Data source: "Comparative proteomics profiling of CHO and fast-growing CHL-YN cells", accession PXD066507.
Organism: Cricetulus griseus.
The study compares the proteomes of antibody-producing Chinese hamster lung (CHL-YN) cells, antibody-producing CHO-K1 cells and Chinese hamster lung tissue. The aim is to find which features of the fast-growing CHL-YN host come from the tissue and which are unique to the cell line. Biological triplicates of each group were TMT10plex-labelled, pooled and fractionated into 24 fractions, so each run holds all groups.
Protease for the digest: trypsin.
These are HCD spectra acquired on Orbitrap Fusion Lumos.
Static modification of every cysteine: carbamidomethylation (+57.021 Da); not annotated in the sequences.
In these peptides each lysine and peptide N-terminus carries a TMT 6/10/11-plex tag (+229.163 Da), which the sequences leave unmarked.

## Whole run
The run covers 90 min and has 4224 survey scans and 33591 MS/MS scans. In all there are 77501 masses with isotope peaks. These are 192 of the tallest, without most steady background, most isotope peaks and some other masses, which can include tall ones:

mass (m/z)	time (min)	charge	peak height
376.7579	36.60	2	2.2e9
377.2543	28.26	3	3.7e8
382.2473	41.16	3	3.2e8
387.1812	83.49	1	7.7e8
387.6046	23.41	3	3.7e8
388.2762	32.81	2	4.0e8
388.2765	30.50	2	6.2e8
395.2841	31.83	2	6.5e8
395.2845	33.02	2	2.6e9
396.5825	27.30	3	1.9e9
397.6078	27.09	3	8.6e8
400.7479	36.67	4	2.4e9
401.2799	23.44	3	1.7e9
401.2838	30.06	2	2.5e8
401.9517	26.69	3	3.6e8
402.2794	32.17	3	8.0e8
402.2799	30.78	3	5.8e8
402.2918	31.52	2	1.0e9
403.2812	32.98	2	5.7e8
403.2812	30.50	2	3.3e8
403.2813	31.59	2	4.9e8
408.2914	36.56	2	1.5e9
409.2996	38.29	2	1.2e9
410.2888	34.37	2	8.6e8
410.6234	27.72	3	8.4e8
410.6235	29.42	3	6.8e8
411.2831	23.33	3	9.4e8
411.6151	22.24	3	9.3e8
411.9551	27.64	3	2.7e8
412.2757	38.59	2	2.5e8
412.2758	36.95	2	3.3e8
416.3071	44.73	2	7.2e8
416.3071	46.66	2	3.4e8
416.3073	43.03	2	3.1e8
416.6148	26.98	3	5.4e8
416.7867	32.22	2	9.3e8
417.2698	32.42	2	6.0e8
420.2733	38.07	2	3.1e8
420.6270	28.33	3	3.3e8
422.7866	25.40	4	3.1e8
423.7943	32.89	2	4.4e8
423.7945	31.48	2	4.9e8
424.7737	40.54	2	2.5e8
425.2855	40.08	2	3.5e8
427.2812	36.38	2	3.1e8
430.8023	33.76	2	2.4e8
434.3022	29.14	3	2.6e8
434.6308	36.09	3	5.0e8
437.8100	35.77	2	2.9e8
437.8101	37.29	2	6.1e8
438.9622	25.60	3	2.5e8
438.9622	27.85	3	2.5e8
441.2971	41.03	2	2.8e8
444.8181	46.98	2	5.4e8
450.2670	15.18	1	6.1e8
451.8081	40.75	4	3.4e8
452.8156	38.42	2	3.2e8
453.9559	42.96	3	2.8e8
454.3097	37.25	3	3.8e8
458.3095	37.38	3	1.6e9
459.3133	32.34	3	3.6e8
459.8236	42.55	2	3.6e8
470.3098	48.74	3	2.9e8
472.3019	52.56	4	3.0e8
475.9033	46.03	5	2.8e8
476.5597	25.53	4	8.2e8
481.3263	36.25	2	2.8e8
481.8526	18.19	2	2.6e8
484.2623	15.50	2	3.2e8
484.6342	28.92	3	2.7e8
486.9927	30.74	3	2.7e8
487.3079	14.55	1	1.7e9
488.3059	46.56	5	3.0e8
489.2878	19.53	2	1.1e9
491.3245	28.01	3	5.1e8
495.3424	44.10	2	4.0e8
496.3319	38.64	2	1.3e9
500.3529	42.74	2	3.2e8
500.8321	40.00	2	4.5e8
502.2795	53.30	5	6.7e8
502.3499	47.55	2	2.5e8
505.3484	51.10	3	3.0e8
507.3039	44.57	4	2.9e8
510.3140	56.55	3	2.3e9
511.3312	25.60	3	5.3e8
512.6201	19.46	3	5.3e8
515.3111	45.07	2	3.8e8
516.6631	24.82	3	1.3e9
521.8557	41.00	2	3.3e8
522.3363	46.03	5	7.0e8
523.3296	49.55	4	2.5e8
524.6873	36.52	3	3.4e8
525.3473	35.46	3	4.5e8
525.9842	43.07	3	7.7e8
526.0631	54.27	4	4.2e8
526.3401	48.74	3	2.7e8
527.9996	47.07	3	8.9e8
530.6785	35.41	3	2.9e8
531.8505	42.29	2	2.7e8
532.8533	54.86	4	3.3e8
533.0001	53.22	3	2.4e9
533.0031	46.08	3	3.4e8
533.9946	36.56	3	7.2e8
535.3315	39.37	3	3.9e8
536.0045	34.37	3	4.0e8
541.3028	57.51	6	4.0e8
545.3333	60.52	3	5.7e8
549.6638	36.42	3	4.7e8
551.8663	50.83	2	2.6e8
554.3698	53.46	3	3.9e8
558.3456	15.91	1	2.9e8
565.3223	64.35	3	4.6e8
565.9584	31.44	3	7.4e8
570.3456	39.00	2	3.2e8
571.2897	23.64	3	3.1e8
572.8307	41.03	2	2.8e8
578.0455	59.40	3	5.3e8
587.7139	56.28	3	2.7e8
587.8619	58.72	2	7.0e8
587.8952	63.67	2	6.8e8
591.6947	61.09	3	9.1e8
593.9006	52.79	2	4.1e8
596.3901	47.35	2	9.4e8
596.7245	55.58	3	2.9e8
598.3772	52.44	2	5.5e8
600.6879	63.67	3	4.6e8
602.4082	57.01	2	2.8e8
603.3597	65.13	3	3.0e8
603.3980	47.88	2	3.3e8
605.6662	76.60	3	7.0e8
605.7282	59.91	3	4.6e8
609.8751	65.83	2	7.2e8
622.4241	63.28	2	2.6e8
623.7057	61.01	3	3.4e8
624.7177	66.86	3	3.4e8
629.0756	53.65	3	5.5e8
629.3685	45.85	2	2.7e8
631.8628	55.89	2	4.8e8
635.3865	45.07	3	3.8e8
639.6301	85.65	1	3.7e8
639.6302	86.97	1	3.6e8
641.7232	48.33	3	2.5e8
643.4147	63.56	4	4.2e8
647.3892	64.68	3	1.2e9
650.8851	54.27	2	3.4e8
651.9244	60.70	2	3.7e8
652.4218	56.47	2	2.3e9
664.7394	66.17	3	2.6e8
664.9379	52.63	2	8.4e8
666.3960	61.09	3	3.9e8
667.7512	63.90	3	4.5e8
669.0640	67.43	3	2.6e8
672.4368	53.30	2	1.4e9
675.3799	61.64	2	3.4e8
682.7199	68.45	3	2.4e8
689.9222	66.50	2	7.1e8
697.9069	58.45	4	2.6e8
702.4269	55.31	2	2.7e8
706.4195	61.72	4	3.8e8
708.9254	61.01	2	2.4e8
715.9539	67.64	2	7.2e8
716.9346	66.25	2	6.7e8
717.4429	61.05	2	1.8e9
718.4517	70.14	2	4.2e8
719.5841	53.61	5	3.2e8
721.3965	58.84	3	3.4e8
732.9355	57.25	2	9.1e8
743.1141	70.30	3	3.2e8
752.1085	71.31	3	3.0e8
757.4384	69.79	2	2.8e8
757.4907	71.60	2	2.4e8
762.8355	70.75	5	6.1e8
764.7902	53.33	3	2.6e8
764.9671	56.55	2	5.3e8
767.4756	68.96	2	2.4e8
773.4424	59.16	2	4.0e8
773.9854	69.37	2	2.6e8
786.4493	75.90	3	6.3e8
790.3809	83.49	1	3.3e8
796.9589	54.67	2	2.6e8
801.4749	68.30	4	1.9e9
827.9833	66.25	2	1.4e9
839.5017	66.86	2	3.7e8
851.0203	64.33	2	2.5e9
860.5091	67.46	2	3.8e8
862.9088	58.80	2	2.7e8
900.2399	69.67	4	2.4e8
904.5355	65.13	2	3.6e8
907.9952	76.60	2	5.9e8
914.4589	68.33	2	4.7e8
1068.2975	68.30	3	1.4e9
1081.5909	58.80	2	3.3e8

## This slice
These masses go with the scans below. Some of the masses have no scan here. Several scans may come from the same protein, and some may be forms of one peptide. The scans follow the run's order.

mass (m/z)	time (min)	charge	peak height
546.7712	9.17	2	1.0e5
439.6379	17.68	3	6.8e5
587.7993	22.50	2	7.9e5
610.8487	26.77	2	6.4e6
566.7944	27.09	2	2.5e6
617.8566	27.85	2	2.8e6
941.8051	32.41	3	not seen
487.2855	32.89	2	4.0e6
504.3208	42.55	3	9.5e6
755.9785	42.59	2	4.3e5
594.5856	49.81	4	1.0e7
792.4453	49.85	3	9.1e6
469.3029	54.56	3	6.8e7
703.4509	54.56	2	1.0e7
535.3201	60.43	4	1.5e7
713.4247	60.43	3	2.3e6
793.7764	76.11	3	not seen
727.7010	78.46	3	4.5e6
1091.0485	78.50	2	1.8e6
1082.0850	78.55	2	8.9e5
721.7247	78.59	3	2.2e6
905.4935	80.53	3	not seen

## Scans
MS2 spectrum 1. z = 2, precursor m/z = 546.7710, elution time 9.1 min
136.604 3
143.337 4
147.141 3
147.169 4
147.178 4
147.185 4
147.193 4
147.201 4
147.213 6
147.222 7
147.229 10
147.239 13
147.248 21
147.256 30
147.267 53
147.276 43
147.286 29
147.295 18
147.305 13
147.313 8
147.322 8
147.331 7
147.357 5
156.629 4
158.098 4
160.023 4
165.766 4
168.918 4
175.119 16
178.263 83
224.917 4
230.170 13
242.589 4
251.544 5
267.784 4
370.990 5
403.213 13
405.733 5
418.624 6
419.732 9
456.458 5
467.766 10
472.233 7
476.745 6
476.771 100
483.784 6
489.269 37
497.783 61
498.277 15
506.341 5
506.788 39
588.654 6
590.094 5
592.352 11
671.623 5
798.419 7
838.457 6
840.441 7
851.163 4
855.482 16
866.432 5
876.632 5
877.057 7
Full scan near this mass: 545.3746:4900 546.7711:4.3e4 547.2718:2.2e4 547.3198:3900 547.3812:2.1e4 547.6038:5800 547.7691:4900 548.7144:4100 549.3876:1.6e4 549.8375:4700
Proposed sequence: no reliable match

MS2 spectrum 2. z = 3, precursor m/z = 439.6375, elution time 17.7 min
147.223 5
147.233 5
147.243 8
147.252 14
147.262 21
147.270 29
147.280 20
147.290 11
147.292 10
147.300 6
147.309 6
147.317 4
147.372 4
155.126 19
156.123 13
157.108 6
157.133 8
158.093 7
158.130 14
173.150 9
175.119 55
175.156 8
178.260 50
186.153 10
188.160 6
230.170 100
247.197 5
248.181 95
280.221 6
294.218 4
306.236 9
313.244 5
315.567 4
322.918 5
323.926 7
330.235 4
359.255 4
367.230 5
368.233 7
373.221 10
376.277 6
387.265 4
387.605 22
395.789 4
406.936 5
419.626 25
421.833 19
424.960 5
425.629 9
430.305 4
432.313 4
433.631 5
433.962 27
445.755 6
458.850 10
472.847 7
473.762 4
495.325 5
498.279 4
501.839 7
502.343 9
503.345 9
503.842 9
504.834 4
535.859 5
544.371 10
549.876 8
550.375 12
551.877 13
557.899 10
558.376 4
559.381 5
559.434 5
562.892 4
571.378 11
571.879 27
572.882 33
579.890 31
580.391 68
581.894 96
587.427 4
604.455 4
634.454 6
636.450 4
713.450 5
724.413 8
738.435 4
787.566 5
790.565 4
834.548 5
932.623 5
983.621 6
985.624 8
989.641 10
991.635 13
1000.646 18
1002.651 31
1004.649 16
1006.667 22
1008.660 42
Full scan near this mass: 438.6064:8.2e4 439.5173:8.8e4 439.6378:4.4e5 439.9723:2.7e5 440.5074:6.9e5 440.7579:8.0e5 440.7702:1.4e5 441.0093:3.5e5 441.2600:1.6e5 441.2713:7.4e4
Proposed sequence: none found

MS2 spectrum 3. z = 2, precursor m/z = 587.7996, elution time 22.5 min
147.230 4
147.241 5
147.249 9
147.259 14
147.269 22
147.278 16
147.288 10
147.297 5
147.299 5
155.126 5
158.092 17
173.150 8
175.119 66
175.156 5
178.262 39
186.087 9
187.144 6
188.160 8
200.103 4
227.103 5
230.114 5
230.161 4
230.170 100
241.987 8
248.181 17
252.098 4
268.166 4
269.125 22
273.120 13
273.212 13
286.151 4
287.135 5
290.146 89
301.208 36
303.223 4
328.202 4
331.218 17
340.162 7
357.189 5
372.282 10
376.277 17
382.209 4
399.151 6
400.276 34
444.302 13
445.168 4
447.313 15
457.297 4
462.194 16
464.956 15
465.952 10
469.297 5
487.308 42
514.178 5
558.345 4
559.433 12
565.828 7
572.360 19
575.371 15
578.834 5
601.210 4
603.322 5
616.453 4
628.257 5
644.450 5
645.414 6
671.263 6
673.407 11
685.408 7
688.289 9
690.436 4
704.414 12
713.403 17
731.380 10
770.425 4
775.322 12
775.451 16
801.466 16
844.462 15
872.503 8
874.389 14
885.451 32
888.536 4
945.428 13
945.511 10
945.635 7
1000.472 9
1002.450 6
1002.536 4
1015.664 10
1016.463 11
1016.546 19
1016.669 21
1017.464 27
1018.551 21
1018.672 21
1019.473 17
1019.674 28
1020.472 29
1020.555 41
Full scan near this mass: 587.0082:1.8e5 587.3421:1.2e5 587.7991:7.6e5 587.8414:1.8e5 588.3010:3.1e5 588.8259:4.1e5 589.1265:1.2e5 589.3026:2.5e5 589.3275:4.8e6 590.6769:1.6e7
Proposed sequence: AVSPEGDDR (confidence 0.99)
Source protein: Rho GTPase-activating protein 32 (Arhgap32, A0A8C2ML17)
Fragment assignments: 175.119 [y(1)], 290.146 [y(2)], 462.194 [y(4)], 688.289 [y(6)], 775.322 [y(7)], 874.389 [y(8)], 301.208 [b(1)], 400.276 [b(2)], 487.308 [b(3)], 713.403 [b(5)], 770.425 [b(6)], 885.451 [b(7)], 1000.472 [b(8)], 158.092 [y(1)-NH3], 273.120 [y(2)-NH3], 445.168 [y(4)-NH3], 671.263 [y(6)-NH3], 469.297 [b(3)-H2O], 273.212 [a(1)], 372.282 [a(2)], 685.408 [a(5)], 399.151 [int. PEGD], 514.178 [int. PEGDD], 230.170 [tag ion]

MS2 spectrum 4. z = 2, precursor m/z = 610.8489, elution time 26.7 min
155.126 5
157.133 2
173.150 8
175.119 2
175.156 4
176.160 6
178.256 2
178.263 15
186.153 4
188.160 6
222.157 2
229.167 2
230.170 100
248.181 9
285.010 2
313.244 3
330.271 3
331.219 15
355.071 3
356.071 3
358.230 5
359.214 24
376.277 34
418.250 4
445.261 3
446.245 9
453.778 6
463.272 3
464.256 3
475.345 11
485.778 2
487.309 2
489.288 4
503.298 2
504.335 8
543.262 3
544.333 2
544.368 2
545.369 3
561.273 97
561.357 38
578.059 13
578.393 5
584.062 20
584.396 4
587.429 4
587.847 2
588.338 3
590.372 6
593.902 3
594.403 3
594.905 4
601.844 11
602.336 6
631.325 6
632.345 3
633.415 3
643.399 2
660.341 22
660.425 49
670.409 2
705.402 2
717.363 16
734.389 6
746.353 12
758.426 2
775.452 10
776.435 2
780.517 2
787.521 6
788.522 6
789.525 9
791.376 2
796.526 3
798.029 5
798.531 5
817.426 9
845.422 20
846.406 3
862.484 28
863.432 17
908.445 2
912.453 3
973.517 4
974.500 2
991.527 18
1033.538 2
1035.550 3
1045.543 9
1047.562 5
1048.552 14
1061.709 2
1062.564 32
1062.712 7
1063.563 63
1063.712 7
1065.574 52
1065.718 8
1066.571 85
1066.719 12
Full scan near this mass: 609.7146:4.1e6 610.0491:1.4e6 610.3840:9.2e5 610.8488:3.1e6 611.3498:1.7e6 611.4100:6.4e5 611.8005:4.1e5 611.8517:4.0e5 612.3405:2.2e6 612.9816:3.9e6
Proposed sequence: ESDVGQK (confidence 0.99)
Source protein: SUN domain-containing protein 1 isoform 1 (H671_4g13330, A0A061I791)
Fragment assignments: 376.277 [y(1)], 504.335 [y(2)], 561.357 [y(3)], 660.425 [y(4)], 775.452 [y(5)], 862.484 [y(6)], 359.214 [b(1)], 446.245 [b(2)], 561.273 [b(3)], 660.341 [b(4)], 717.363 [b(5)], 845.422 [b(6)], 487.309 [y(2)-NH3], 544.333 [y(3)-NH3], 643.399 [y(4)-NH3], 758.426 [y(5)-NH3], 543.262 [b(3)-H2O], 331.219 [a(1)], 418.250 [a(2)], 632.345 [a(4)], 817.426 [a(6)], 601.844 [parent-H2O^2+], 602.336 [parent-NH3^2+], 230.170 [tag ion]

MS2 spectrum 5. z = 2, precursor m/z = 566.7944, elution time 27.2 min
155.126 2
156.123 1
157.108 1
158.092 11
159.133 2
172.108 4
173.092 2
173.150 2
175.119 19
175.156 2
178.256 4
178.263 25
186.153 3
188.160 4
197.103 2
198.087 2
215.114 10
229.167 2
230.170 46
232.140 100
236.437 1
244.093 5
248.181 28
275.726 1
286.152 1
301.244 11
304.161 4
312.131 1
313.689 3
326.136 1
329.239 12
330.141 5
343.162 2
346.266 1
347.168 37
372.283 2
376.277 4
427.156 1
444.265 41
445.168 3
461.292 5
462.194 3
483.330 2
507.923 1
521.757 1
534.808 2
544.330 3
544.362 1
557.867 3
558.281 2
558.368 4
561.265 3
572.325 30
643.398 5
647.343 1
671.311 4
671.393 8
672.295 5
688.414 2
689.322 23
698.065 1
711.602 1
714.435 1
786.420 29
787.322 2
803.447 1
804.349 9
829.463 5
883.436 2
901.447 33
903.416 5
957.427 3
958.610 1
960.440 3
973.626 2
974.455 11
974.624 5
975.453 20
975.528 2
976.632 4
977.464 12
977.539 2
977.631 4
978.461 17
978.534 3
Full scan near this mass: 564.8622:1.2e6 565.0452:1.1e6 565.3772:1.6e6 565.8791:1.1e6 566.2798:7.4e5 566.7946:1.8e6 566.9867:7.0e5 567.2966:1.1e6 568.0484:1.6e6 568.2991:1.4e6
Proposed sequence: VDQVDDGR (confidence 0.99)
Source protein: SUN domain-containing protein 1 isoform 1 (H671_4g13330, A0A061I791)
Fragment assignments: 175.119 [y(1)], 232.140 [y(2)], 347.168 [y(3)], 462.194 [y(4)], 561.265 [y(5)], 689.322 [y(6)], 804.349 [y(7)], 329.239 [b(1)], 444.265 [b(2)], 572.325 [b(3)], 671.393 [b(4)], 786.420 [b(5)], 901.447 [b(6)], 157.108 [y(1)-H2O], 158.092 [y(1)-NH3], 215.114 [y(2)-NH3], 330.141 [y(3)-NH3], 445.168 [y(4)-NH3], 671.311 [y(6)-H2O], 672.295 [y(6)-NH3], 787.322 [y(7)-NH3], 883.436 [b(6)-H2O], 301.244 [a(1)], 544.330 [a(3)], 643.398 [a(4)], 558.281 [parent-NH3^2+], 244.093 [int. DQ], 343.162 [int. DQV], 230.170 [tag ion]

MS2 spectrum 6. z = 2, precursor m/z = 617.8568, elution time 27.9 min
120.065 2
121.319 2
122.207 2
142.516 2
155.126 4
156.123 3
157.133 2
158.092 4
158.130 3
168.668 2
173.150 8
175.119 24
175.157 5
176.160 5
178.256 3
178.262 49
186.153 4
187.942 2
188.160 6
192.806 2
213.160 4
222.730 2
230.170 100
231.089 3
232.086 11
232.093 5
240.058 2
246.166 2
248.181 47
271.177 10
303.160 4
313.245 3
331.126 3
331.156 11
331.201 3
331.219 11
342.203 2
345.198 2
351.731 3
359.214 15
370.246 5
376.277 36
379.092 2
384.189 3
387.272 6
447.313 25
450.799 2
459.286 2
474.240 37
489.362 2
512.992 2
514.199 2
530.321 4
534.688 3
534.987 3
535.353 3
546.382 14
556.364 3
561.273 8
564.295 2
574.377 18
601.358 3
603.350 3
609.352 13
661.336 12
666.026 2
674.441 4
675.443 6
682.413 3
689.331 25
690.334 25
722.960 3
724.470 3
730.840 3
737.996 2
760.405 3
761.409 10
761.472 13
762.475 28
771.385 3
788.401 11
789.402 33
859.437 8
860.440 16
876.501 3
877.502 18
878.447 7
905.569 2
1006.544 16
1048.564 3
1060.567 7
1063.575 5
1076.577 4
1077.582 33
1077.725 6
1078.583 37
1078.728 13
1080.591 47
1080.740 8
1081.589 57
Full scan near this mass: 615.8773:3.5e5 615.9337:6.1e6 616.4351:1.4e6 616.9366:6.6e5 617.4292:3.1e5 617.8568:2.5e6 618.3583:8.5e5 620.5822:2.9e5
Proposed sequence: EDSGAVAK (confidence 0.95)
Source protein: Ubiquitin carboxyl-terminal hydrolase 8 (Usp8, G3H049)
Fragment assignments: 376.277 [y(1)], 447.313 [y(2)], 546.382 [y(3)], 674.441 [y(5)], 761.472 [y(6)], 876.501 [y(7)], 359.214 [b(1)], 474.240 [b(2)], 561.273 [b(3)], 689.331 [b(5)], 788.401 [b(6)], 859.437 [b(7)], 331.219 [a(1)], 661.336 [a(5)], 760.405 [a(6)], 331.126 [int. DSGA], 230.170 [tag ion]

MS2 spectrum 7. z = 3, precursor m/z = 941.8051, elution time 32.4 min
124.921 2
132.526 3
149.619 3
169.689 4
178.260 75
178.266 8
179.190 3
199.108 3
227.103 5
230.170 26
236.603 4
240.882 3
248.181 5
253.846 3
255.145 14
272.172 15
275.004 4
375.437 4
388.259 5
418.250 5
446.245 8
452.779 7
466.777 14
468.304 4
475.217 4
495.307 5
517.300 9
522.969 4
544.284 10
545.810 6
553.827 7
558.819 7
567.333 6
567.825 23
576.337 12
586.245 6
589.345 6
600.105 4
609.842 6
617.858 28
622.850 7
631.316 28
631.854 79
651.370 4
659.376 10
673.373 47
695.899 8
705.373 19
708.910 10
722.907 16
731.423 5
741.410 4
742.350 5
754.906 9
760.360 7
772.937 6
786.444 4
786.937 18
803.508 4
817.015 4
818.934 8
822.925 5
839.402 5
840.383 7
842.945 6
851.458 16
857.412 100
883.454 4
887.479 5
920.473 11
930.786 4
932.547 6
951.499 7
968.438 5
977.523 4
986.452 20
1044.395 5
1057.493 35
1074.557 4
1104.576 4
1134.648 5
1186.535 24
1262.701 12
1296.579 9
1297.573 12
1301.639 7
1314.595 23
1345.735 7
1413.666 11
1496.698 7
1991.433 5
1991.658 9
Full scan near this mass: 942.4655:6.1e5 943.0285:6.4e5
Proposed sequence: no confident match

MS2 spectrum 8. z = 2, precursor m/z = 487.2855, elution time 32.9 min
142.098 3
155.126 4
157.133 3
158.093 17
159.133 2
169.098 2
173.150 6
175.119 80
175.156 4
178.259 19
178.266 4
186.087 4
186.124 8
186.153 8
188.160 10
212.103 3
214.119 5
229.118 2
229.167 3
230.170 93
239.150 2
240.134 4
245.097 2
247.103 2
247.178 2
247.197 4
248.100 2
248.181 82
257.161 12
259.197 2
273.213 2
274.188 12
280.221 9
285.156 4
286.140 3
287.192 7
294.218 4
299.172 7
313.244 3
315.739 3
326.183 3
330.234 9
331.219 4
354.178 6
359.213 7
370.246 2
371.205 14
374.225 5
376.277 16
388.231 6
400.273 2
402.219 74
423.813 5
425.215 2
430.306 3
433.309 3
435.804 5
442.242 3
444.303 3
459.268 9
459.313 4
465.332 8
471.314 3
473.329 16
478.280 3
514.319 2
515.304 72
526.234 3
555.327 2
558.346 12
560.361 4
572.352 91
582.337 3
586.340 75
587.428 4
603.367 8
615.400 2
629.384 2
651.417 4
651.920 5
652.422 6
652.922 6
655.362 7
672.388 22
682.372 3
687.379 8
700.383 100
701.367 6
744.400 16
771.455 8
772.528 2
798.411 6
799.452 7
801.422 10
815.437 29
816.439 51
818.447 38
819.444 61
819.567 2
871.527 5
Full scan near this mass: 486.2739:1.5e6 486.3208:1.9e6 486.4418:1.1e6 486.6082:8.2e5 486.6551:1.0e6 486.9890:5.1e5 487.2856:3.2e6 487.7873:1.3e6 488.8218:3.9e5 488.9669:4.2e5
Proposed sequence: GDLANVR (confidence 0.99)
Source protein: Dynactin subunit 5 (LOC100773966, A0A3L7HX22)
Fragment assignments: 175.119 [y(1)], 274.188 [y(2)], 388.231 [y(3)], 459.268 [y(4)], 572.352 [y(5)], 687.379 [y(6)], 287.192 [b(1)], 402.219 [b(2)], 515.304 [b(3)], 586.340 [b(4)], 700.383 [b(5)], 799.452 [b(6)], 158.093 [y(1)-NH3], 257.161 [y(2)-NH3], 371.205 [y(3)-NH3], 442.242 [y(4)-NH3], 555.327 [y(5)-NH3], 682.372 [b(5)-H2O], 259.197 [a(1)], 374.225 [a(2)], 558.346 [a(4)], 672.388 [a(5)], 771.455 [a(6)], 478.280 [parent-H2O^2+], 186.087 [int. AN], 186.124 [int. NV-CO], 214.119 [int. NV], 229.118 [int. DL], 285.156 [int. ANV], 299.172 [int. LAN], 230.170 [tag ion]

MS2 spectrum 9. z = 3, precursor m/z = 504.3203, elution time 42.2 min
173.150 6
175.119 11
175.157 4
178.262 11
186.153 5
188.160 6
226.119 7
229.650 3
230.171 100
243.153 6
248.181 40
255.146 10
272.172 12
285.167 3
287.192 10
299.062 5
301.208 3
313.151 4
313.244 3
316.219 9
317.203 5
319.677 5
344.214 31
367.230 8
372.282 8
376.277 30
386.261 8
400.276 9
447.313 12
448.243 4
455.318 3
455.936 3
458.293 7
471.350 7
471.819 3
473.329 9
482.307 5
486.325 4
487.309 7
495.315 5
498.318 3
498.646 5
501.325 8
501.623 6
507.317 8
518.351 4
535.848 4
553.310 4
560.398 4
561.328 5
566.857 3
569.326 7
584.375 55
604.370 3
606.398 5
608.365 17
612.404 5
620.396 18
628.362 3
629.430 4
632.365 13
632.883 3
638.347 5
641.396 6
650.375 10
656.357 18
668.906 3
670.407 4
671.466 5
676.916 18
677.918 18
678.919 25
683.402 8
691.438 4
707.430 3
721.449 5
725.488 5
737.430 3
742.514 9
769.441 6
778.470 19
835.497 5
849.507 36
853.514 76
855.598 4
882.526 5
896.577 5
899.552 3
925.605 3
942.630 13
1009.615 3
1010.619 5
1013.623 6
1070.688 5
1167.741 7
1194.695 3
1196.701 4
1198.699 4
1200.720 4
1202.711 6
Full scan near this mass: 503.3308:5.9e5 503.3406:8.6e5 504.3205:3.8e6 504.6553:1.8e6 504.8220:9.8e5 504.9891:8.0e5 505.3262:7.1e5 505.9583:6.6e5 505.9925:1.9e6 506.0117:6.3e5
Proposed sequence: NPQSILKPR (confidence 0.99)
Source protein: Ubiquinol-cytochrome-c reductase complex assembly factor 1 isoform X3 (LOC100754679, A0A9J7G822)
Fragment assignments: 175.119 [y(1)], 272.172 [y(2)], 629.430 [y(3)], 742.514 [y(4)], 855.598 [y(5)], 942.630 [y(6)], 471.819 [y(6)^2+], 1070.688 [y(7)], 535.848 [y(7)^2+], 1167.741 [y(8)], 584.375 [y(8)^2+], 344.214 [b(1)], 569.326 [b(3)], 656.357 [b(4)], 769.441 [b(5)], 882.526 [b(6)], 620.396 [b(7)^2+], 255.146 [y(2)-NH3], 612.404 [y(3)-NH3], 725.488 [y(4)-NH3], 925.605 [y(6)-NH3], 638.347 [b(4)-H2O], 316.219 [a(1)], 628.362 [a(4)], 498.318 [parent-H2O^3+], 498.646 [parent-NH3^3+], 313.151 [int. PQS], 671.466 [int. SILK], 896.577 [int. PQSILK], 230.171 [tag ion]

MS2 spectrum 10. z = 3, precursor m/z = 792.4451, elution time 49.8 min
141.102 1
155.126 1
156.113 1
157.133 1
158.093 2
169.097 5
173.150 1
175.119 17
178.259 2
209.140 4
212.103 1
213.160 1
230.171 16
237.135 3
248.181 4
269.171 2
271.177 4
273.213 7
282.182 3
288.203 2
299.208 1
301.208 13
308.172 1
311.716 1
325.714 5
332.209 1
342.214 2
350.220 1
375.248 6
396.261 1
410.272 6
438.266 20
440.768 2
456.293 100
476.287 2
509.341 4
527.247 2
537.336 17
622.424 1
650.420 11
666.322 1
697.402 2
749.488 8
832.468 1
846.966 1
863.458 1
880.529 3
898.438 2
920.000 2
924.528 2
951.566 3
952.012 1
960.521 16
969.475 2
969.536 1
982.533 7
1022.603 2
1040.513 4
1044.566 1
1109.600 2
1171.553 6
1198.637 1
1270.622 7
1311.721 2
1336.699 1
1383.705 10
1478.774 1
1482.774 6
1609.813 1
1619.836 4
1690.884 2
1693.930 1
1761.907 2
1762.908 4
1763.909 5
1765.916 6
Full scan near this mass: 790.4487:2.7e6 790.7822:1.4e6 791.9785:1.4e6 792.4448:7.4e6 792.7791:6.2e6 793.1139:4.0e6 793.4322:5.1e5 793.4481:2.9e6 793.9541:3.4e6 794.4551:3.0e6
Proposed sequence: AHVIVMAATNRPNSIDPALR (confidence 0.99)
Source protein: Transitional endoplasmic reticulum ATPase (Vcp, A0A8C2N386)
Fragment assignments: 175.119 [y(1)], 288.203 [y(2)], 456.293 [y(4)], 982.533 [y(9)], 863.458 [y(16)^2+], 920.000 [y(17)^2+], 969.536 [y(18)^2+], 301.208 [b(1)], 438.266 [b(2)], 537.336 [b(3)], 269.171 [b(3)^2+], 650.420 [b(4)], 325.714 [b(4)^2+], 749.488 [b(5)], 375.248 [b(5)^2+], 880.529 [b(6)], 440.768 [b(6)^2+], 951.566 [b(7)], 476.287 [b(7)^2+], 1022.603 [b(8)], 697.402 [b(11)^2+], 960.521 [b(16)^2+], 1044.566 [b(18)^2+], 158.093 [y(1)-NH3], 271.177 [y(2)-NH3], 342.214 [y(3)-NH3], 1336.699 [y(12)-NH3], 1478.774 [y(14)-NH3], 1609.813 [y(15)-NH3], 952.012 [b(16)-NH3^2+], 273.213 [a(1)], 410.272 [a(2)], 509.341 [a(3)], 622.424 [a(4)], 141.102 [int. PA-CO], 169.097 [int. PA], 209.140 [int. HV-CO], 212.103 [int. PN], 213.160 [int. VI], 237.135 [int. HV], 282.182 [int. PAL], 350.220 [int. HVI], 527.247 [int. PNSID], 230.171 [tag ion]

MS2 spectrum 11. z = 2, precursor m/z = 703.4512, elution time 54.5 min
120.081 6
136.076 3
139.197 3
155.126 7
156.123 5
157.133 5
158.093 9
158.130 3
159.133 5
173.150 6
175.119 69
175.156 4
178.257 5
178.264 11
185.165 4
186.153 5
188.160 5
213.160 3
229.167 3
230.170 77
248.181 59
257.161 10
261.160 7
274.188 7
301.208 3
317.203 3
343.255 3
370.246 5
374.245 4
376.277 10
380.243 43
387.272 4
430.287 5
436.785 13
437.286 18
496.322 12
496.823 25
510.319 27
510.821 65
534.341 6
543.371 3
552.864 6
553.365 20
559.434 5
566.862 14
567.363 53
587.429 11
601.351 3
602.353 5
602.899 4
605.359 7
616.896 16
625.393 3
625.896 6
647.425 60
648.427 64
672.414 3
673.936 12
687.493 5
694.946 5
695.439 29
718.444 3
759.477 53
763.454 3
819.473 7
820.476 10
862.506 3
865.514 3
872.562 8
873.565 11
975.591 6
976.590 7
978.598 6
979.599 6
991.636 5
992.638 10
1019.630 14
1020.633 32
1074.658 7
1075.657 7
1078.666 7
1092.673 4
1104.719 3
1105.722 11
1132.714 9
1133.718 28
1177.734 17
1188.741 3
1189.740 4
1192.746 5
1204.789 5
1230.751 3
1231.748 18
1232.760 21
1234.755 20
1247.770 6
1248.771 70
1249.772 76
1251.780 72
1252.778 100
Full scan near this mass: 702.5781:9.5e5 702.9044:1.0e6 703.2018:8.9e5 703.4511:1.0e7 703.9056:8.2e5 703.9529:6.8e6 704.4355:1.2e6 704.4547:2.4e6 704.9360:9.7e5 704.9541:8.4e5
Proposed sequence: KGDIFLVR (confidence 0.99)
Source protein: Transitional endoplasmic reticulum ATPase (Vcp, A0A8C2N386)
Fragment assignments: 175.119 [y(1)], 274.188 [y(2)], 387.272 [y(3)], 534.341 [y(4)], 647.425 [y(5)], 819.473 [y(7)], 587.429 [b(1)], 759.477 [b(3)], 872.562 [b(4)], 436.785 [b(4)^2+], 1019.630 [b(5)], 510.319 [b(5)^2+], 1132.714 [b(6)], 566.862 [b(6)^2+], 158.093 [y(1)-NH3], 257.161 [y(2)-NH3], 370.246 [y(3)-NH3], 559.434 [a(1)], 991.636 [a(5)], 1104.719 [a(6)], 374.245 [int. IFL], 120.081 [Imm-F], 230.170 [tag ion]

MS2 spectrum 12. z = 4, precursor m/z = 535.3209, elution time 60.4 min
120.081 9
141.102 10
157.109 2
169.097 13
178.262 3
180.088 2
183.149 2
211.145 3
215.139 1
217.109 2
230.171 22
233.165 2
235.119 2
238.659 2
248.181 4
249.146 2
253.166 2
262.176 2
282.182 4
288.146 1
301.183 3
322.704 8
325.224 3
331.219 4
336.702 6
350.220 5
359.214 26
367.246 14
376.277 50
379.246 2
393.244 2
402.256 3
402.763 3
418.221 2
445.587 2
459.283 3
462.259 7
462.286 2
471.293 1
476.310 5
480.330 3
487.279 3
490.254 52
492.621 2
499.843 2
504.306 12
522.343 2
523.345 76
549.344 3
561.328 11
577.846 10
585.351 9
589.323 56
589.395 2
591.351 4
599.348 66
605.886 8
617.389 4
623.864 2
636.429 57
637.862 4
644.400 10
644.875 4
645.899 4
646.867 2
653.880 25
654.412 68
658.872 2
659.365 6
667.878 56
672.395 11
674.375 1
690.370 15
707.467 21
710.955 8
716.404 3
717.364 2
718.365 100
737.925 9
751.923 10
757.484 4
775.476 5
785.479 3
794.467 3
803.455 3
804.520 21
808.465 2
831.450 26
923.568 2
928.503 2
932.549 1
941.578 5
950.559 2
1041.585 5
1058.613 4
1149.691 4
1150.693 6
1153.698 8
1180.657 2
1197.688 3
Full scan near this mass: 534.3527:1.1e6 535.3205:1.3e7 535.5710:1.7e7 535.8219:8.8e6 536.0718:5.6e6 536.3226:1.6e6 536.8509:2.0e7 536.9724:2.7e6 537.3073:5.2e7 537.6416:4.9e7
Proposed sequence: EMVELPLRHPALFK (confidence 0.99)
Source protein: Transitional endoplasmic reticulum ATPase (Vcp, A0A8C2N386)
Fragment assignments: 376.277 [y(1)], 523.345 [y(2)], 262.176 [y(2)^2+], 636.429 [y(3)], 707.467 [y(4)], 804.520 [y(5)], 402.763 [y(5)^2+], 941.578 [y(6)], 471.293 [y(6)^2+], 549.344 [y(7)^2+], 605.886 [y(8)^2+], 654.412 [y(9)^2+], 710.955 [y(10)^2+], 775.476 [y(11)^2+], 359.214 [b(1)], 490.254 [b(2)], 589.323 [b(3)], 718.365 [b(4)], 831.450 [b(5)], 928.503 [b(6)], 1041.585 [b(7)], 1197.688 [b(8)], 599.348 [b(8)^2+], 667.878 [b(9)^2+], 445.587 [b(9)^3+], 716.404 [b(10)^2+], 751.923 [b(11)^2+], 808.465 [b(12)^2+], 645.899 [y(9)-NH3^2+], 1180.657 [b(8)-NH3], 658.872 [b(9)-H2O^2+], 659.365 [b(9)-NH3^2+], 331.219 [a(1)], 462.259 [a(2)], 561.328 [a(3)], 690.370 [a(4)], 803.455 [a(5)], 141.102 [int. PA-CO], 169.097 [int. PA], 183.149 [int. LP-CO], 211.145 [int. LP], 235.119 [int. HP], 282.182 [int. PAL], 367.246 [int. PLR], 480.330 [int. LPLR], 504.306 [int. PLRH], 672.395 [int. PLRHPA], 120.081 [Imm-F], 230.171 [tag ion]

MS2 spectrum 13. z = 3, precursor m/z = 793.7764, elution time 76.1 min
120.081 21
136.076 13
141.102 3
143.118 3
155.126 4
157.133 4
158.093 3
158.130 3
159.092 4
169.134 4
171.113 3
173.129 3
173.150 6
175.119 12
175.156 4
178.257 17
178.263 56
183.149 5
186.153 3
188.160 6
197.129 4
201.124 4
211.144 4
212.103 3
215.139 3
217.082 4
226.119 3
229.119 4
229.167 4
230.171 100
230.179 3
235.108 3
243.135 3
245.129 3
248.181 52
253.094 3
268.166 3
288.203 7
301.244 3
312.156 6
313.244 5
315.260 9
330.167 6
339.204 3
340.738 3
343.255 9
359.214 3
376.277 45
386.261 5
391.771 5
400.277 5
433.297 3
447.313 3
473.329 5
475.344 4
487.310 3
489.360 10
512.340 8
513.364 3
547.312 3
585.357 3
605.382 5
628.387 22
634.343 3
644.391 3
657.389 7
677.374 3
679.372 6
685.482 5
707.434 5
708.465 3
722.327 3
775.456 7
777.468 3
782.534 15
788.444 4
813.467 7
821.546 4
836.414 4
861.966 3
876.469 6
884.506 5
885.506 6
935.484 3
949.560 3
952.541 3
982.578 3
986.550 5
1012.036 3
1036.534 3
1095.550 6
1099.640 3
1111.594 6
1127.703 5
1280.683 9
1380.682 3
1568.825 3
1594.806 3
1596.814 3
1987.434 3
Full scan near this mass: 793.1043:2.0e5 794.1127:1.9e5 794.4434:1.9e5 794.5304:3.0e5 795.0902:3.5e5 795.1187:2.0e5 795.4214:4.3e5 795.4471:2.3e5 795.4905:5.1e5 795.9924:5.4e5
Proposed sequence: no confident match

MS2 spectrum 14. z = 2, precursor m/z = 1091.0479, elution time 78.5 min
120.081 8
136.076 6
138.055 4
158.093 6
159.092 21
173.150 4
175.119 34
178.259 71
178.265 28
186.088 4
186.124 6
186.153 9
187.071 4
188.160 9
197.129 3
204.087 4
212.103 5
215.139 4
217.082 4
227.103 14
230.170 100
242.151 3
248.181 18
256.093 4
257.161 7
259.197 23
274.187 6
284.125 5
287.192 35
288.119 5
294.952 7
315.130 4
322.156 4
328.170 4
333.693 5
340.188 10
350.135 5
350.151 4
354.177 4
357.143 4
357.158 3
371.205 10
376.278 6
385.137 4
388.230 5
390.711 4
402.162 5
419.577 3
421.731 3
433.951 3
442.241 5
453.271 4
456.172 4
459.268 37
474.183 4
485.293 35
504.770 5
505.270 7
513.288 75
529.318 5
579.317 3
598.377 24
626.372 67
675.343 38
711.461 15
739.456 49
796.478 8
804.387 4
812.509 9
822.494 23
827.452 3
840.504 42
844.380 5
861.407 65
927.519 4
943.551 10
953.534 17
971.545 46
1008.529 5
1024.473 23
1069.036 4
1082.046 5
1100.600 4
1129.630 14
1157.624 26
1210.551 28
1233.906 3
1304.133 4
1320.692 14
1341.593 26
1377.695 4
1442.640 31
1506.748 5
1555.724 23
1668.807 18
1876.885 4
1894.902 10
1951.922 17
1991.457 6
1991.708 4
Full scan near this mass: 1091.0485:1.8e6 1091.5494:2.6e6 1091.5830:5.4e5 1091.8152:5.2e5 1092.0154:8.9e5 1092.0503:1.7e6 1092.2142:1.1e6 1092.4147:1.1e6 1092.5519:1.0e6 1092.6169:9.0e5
Proposed sequence: GPELLTMW[Oxidation]FGESEANVR (confidence 0.99)
Source protein: Transitional endoplasmic reticulum ATPase (Vcp, A0A8C2N386)
Fragment assignments: 175.119 [y(1)], 274.187 [y(2)], 388.230 [y(3)], 459.268 [y(4)], 675.343 [y(6)], 804.387 [y(7)], 861.407 [y(8)], 1210.551 [y(10)], 1341.593 [y(11)], 1442.640 [y(12)], 1555.724 [y(13)], 1668.807 [y(14)], 1894.902 [y(16)], 287.192 [b(1)], 513.288 [b(3)], 626.372 [b(4)], 739.456 [b(5)], 840.504 [b(6)], 971.545 [b(7)], 1320.692 [b(9)], 1506.748 [b(11)], 158.093 [y(1)-NH3], 257.161 [y(2)-NH3], 371.205 [y(3)-NH3], 442.241 [y(4)-NH3], 844.380 [y(8)-NH3], 1876.885 [y(16)-H2O], 822.494 [b(6)-H2O], 953.534 [b(7)-H2O], 259.197 [a(1)], 485.293 [a(3)], 598.377 [a(4)], 711.461 [a(5)], 812.509 [a(6)], 943.551 [a(7)], 1082.046 [parent-H2O^2+], 186.088 [int. AN], 187.071 [int. GE], 197.129 [int. LT-H2O], 215.139 [int. LT], 217.082 [int. ES], 227.103 [int. PE], 288.119 [int. SEA], 315.130 [int. EAN], 322.156 [int. W[Oxidation]F-CO], 340.188 [int. PEL], 350.151 [int. W[Oxidation]F], 402.162 [int. SEAN], 453.271 [int. PELL], 120.081 [Imm-F], 159.092 [Imm-W], 230.170 [tag ion]

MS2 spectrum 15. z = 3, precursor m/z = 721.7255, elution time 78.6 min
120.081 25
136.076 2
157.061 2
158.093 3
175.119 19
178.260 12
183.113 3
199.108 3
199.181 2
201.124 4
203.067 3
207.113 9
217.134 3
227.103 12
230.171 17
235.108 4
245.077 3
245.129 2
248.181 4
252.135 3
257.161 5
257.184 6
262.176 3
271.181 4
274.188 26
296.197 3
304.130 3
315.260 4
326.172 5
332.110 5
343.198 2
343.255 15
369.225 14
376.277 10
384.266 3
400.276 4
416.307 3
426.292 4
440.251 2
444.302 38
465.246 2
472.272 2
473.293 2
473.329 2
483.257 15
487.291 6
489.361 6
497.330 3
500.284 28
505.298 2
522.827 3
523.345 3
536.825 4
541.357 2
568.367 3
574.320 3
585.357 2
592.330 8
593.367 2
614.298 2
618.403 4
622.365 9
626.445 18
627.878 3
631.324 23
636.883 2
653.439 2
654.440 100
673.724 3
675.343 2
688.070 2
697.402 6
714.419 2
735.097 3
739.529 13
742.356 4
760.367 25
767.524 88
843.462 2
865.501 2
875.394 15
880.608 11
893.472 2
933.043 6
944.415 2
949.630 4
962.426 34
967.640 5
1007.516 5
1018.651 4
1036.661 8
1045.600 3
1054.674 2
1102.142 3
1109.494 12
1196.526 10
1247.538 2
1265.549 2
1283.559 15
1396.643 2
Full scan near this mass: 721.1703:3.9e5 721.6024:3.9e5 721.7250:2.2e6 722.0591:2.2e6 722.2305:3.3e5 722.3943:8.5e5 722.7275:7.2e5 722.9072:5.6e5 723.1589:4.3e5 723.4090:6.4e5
Proposed sequence: LTPLLLSSFSDEMPEVR (confidence 0.99)
Source protein: SUN domain-containing protein 1 isoform 1 (H671_4g13330, A0A061I791)
Fragment assignments: 175.119 [y(1)], 274.188 [y(2)], 500.284 [y(4)], 631.324 [y(5)], 760.367 [y(6)], 875.394 [y(7)], 962.426 [y(8)], 1109.494 [y(9)], 1196.526 [y(10)], 1283.559 [y(11)], 1396.643 [y(12)], 343.255 [b(1)], 444.302 [b(2)], 541.357 [b(3)], 654.440 [b(4)], 767.524 [b(5)], 880.608 [b(6)], 967.640 [b(7)], 1054.674 [b(8)], 158.093 [y(1)-NH3], 257.161 [y(2)-NH3], 483.257 [y(4)-NH3], 614.298 [y(5)-NH3], 742.356 [y(6)-H2O], 944.415 [y(8)-H2O], 1265.549 [y(11)-H2O], 426.292 [b(2)-H2O], 523.345 [b(3)-H2O], 949.630 [b(7)-H2O], 1036.661 [b(8)-H2O], 315.260 [a(1)], 416.307 [a(2)], 626.445 [a(4)], 739.529 [a(5)], 183.113 [int. LS-H2O], 199.108 [int. TP], 201.124 [int. LS], 203.067 [int. SD], 207.113 [int. SF-CO], 227.103 [int. PE], 235.108 [int. SF], 245.077 [int. DE], 326.172 [int. PEV], 332.110 [int. SDE], 120.081 [Imm-F], 230.171 [tag ion]

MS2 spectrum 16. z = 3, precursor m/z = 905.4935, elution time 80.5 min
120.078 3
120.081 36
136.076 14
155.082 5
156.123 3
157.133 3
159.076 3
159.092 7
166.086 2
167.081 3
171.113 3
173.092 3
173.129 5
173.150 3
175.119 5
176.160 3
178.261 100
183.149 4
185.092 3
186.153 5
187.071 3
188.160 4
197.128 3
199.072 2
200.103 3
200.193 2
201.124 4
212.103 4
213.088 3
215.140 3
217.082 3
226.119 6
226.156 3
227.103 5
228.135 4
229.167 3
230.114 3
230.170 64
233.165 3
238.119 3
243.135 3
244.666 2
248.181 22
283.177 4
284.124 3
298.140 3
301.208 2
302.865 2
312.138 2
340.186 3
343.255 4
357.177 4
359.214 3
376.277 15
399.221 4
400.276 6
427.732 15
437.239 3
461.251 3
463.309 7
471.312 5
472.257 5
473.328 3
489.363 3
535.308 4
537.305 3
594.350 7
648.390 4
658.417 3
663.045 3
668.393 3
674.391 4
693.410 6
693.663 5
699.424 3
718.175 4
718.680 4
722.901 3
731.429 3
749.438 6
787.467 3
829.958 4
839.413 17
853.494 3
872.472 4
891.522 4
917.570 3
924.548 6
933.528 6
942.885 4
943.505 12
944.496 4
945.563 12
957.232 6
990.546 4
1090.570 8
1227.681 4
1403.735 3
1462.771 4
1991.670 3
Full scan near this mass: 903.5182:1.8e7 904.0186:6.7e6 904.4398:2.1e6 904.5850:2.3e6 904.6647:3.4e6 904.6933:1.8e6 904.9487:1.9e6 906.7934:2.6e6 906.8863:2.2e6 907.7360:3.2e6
Proposed sequence: AVANETGAFFFLINGPEIMSK (confidence 0.95)
Source protein: Transitional endoplasmic reticulum ATPase (Vcp, A0A8C2N386)
Fragment assignments: 376.277 [y(1)], 463.309 [y(2)], 594.350 [y(3)], 933.528 [y(6)], 990.546 [y(7)], 301.208 [b(1)], 400.276 [b(2)], 471.312 [b(3)], 872.472 [b(7)], 943.505 [b(8)], 1090.570 [b(9)], 120.081 [Imm-F], 230.170 [tag ion]

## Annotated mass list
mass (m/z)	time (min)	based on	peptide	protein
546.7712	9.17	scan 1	unknown	-
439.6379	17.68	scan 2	unknown	-
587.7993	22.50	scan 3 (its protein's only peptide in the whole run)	AVSPEGDDR	Arhgap32 (rests on one peptide)
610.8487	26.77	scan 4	ESDVGQK	SUN domain-containing protein 1 isoform 1 (A0A061I791)
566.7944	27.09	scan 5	VDQVDDGR	SUN domain-containing protein 1 isoform 1 (A0A061I791)
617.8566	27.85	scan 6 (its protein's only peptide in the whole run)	EDSGAVAK	Usp8 (rests on one peptide)
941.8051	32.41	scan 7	unknown	-
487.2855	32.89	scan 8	GDLANVR	Dynactin subunit 5 (A0A3L7HX22)
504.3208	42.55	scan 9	NPQSILKPR	Ubiquinol-cytochrome-c reductase complex assembly factor 1 isoform X3 (A0A9J7G822)
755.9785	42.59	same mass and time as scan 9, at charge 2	NPQSILKPR	Ubiquinol-cytochrome-c reductase complex assembly factor 1 isoform X3 (A0A9J7G822)
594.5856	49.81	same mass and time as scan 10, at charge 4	AHVIVMAATNRPNSIDPALR	Vcp
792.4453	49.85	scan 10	AHVIVMAATNRPNSIDPALR	Vcp
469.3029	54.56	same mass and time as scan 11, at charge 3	KGDIFLVR	Vcp
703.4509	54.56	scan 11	KGDIFLVR	Vcp
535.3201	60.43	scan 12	EMVELPLRHPALFK	Vcp
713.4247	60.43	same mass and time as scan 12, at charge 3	EMVELPLRHPALFK	Vcp
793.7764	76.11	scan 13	unknown	-
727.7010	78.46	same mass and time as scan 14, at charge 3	GPELLTMW[Oxidation]FGESEANVR	Vcp
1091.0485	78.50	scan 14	GPELLTMW[Oxidation]FGESEANVR	Vcp
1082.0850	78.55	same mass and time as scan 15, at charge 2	LTPLLLSSFSDEMPEVR	SUN domain-containing protein 1 isoform 1 (A0A061I791)
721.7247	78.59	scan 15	LTPLLLSSFSDEMPEVR	SUN domain-containing protein 1 isoform 1 (A0A061I791)
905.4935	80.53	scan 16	AVANETGAFFFLINGPEIMSK	Vcp

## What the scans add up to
- Scans 4, 5 and 15: 3 peptides of SUN domain-containing protein 1 isoform 1 (H671_4g13330, A0A061I791). These scans cover residues 155-171, 1253-1259 and 1288-1295 of its 1679 residues.
- Scans 10, 11, 12, 14 and 16: 5 peptides of Transitional endoplasmic reticulum ATPase (Vcp, A0A8C2N386). These scans cover residues 148-155, 218-231, 257-277, 339-358 and 544-560 of its 806 residues.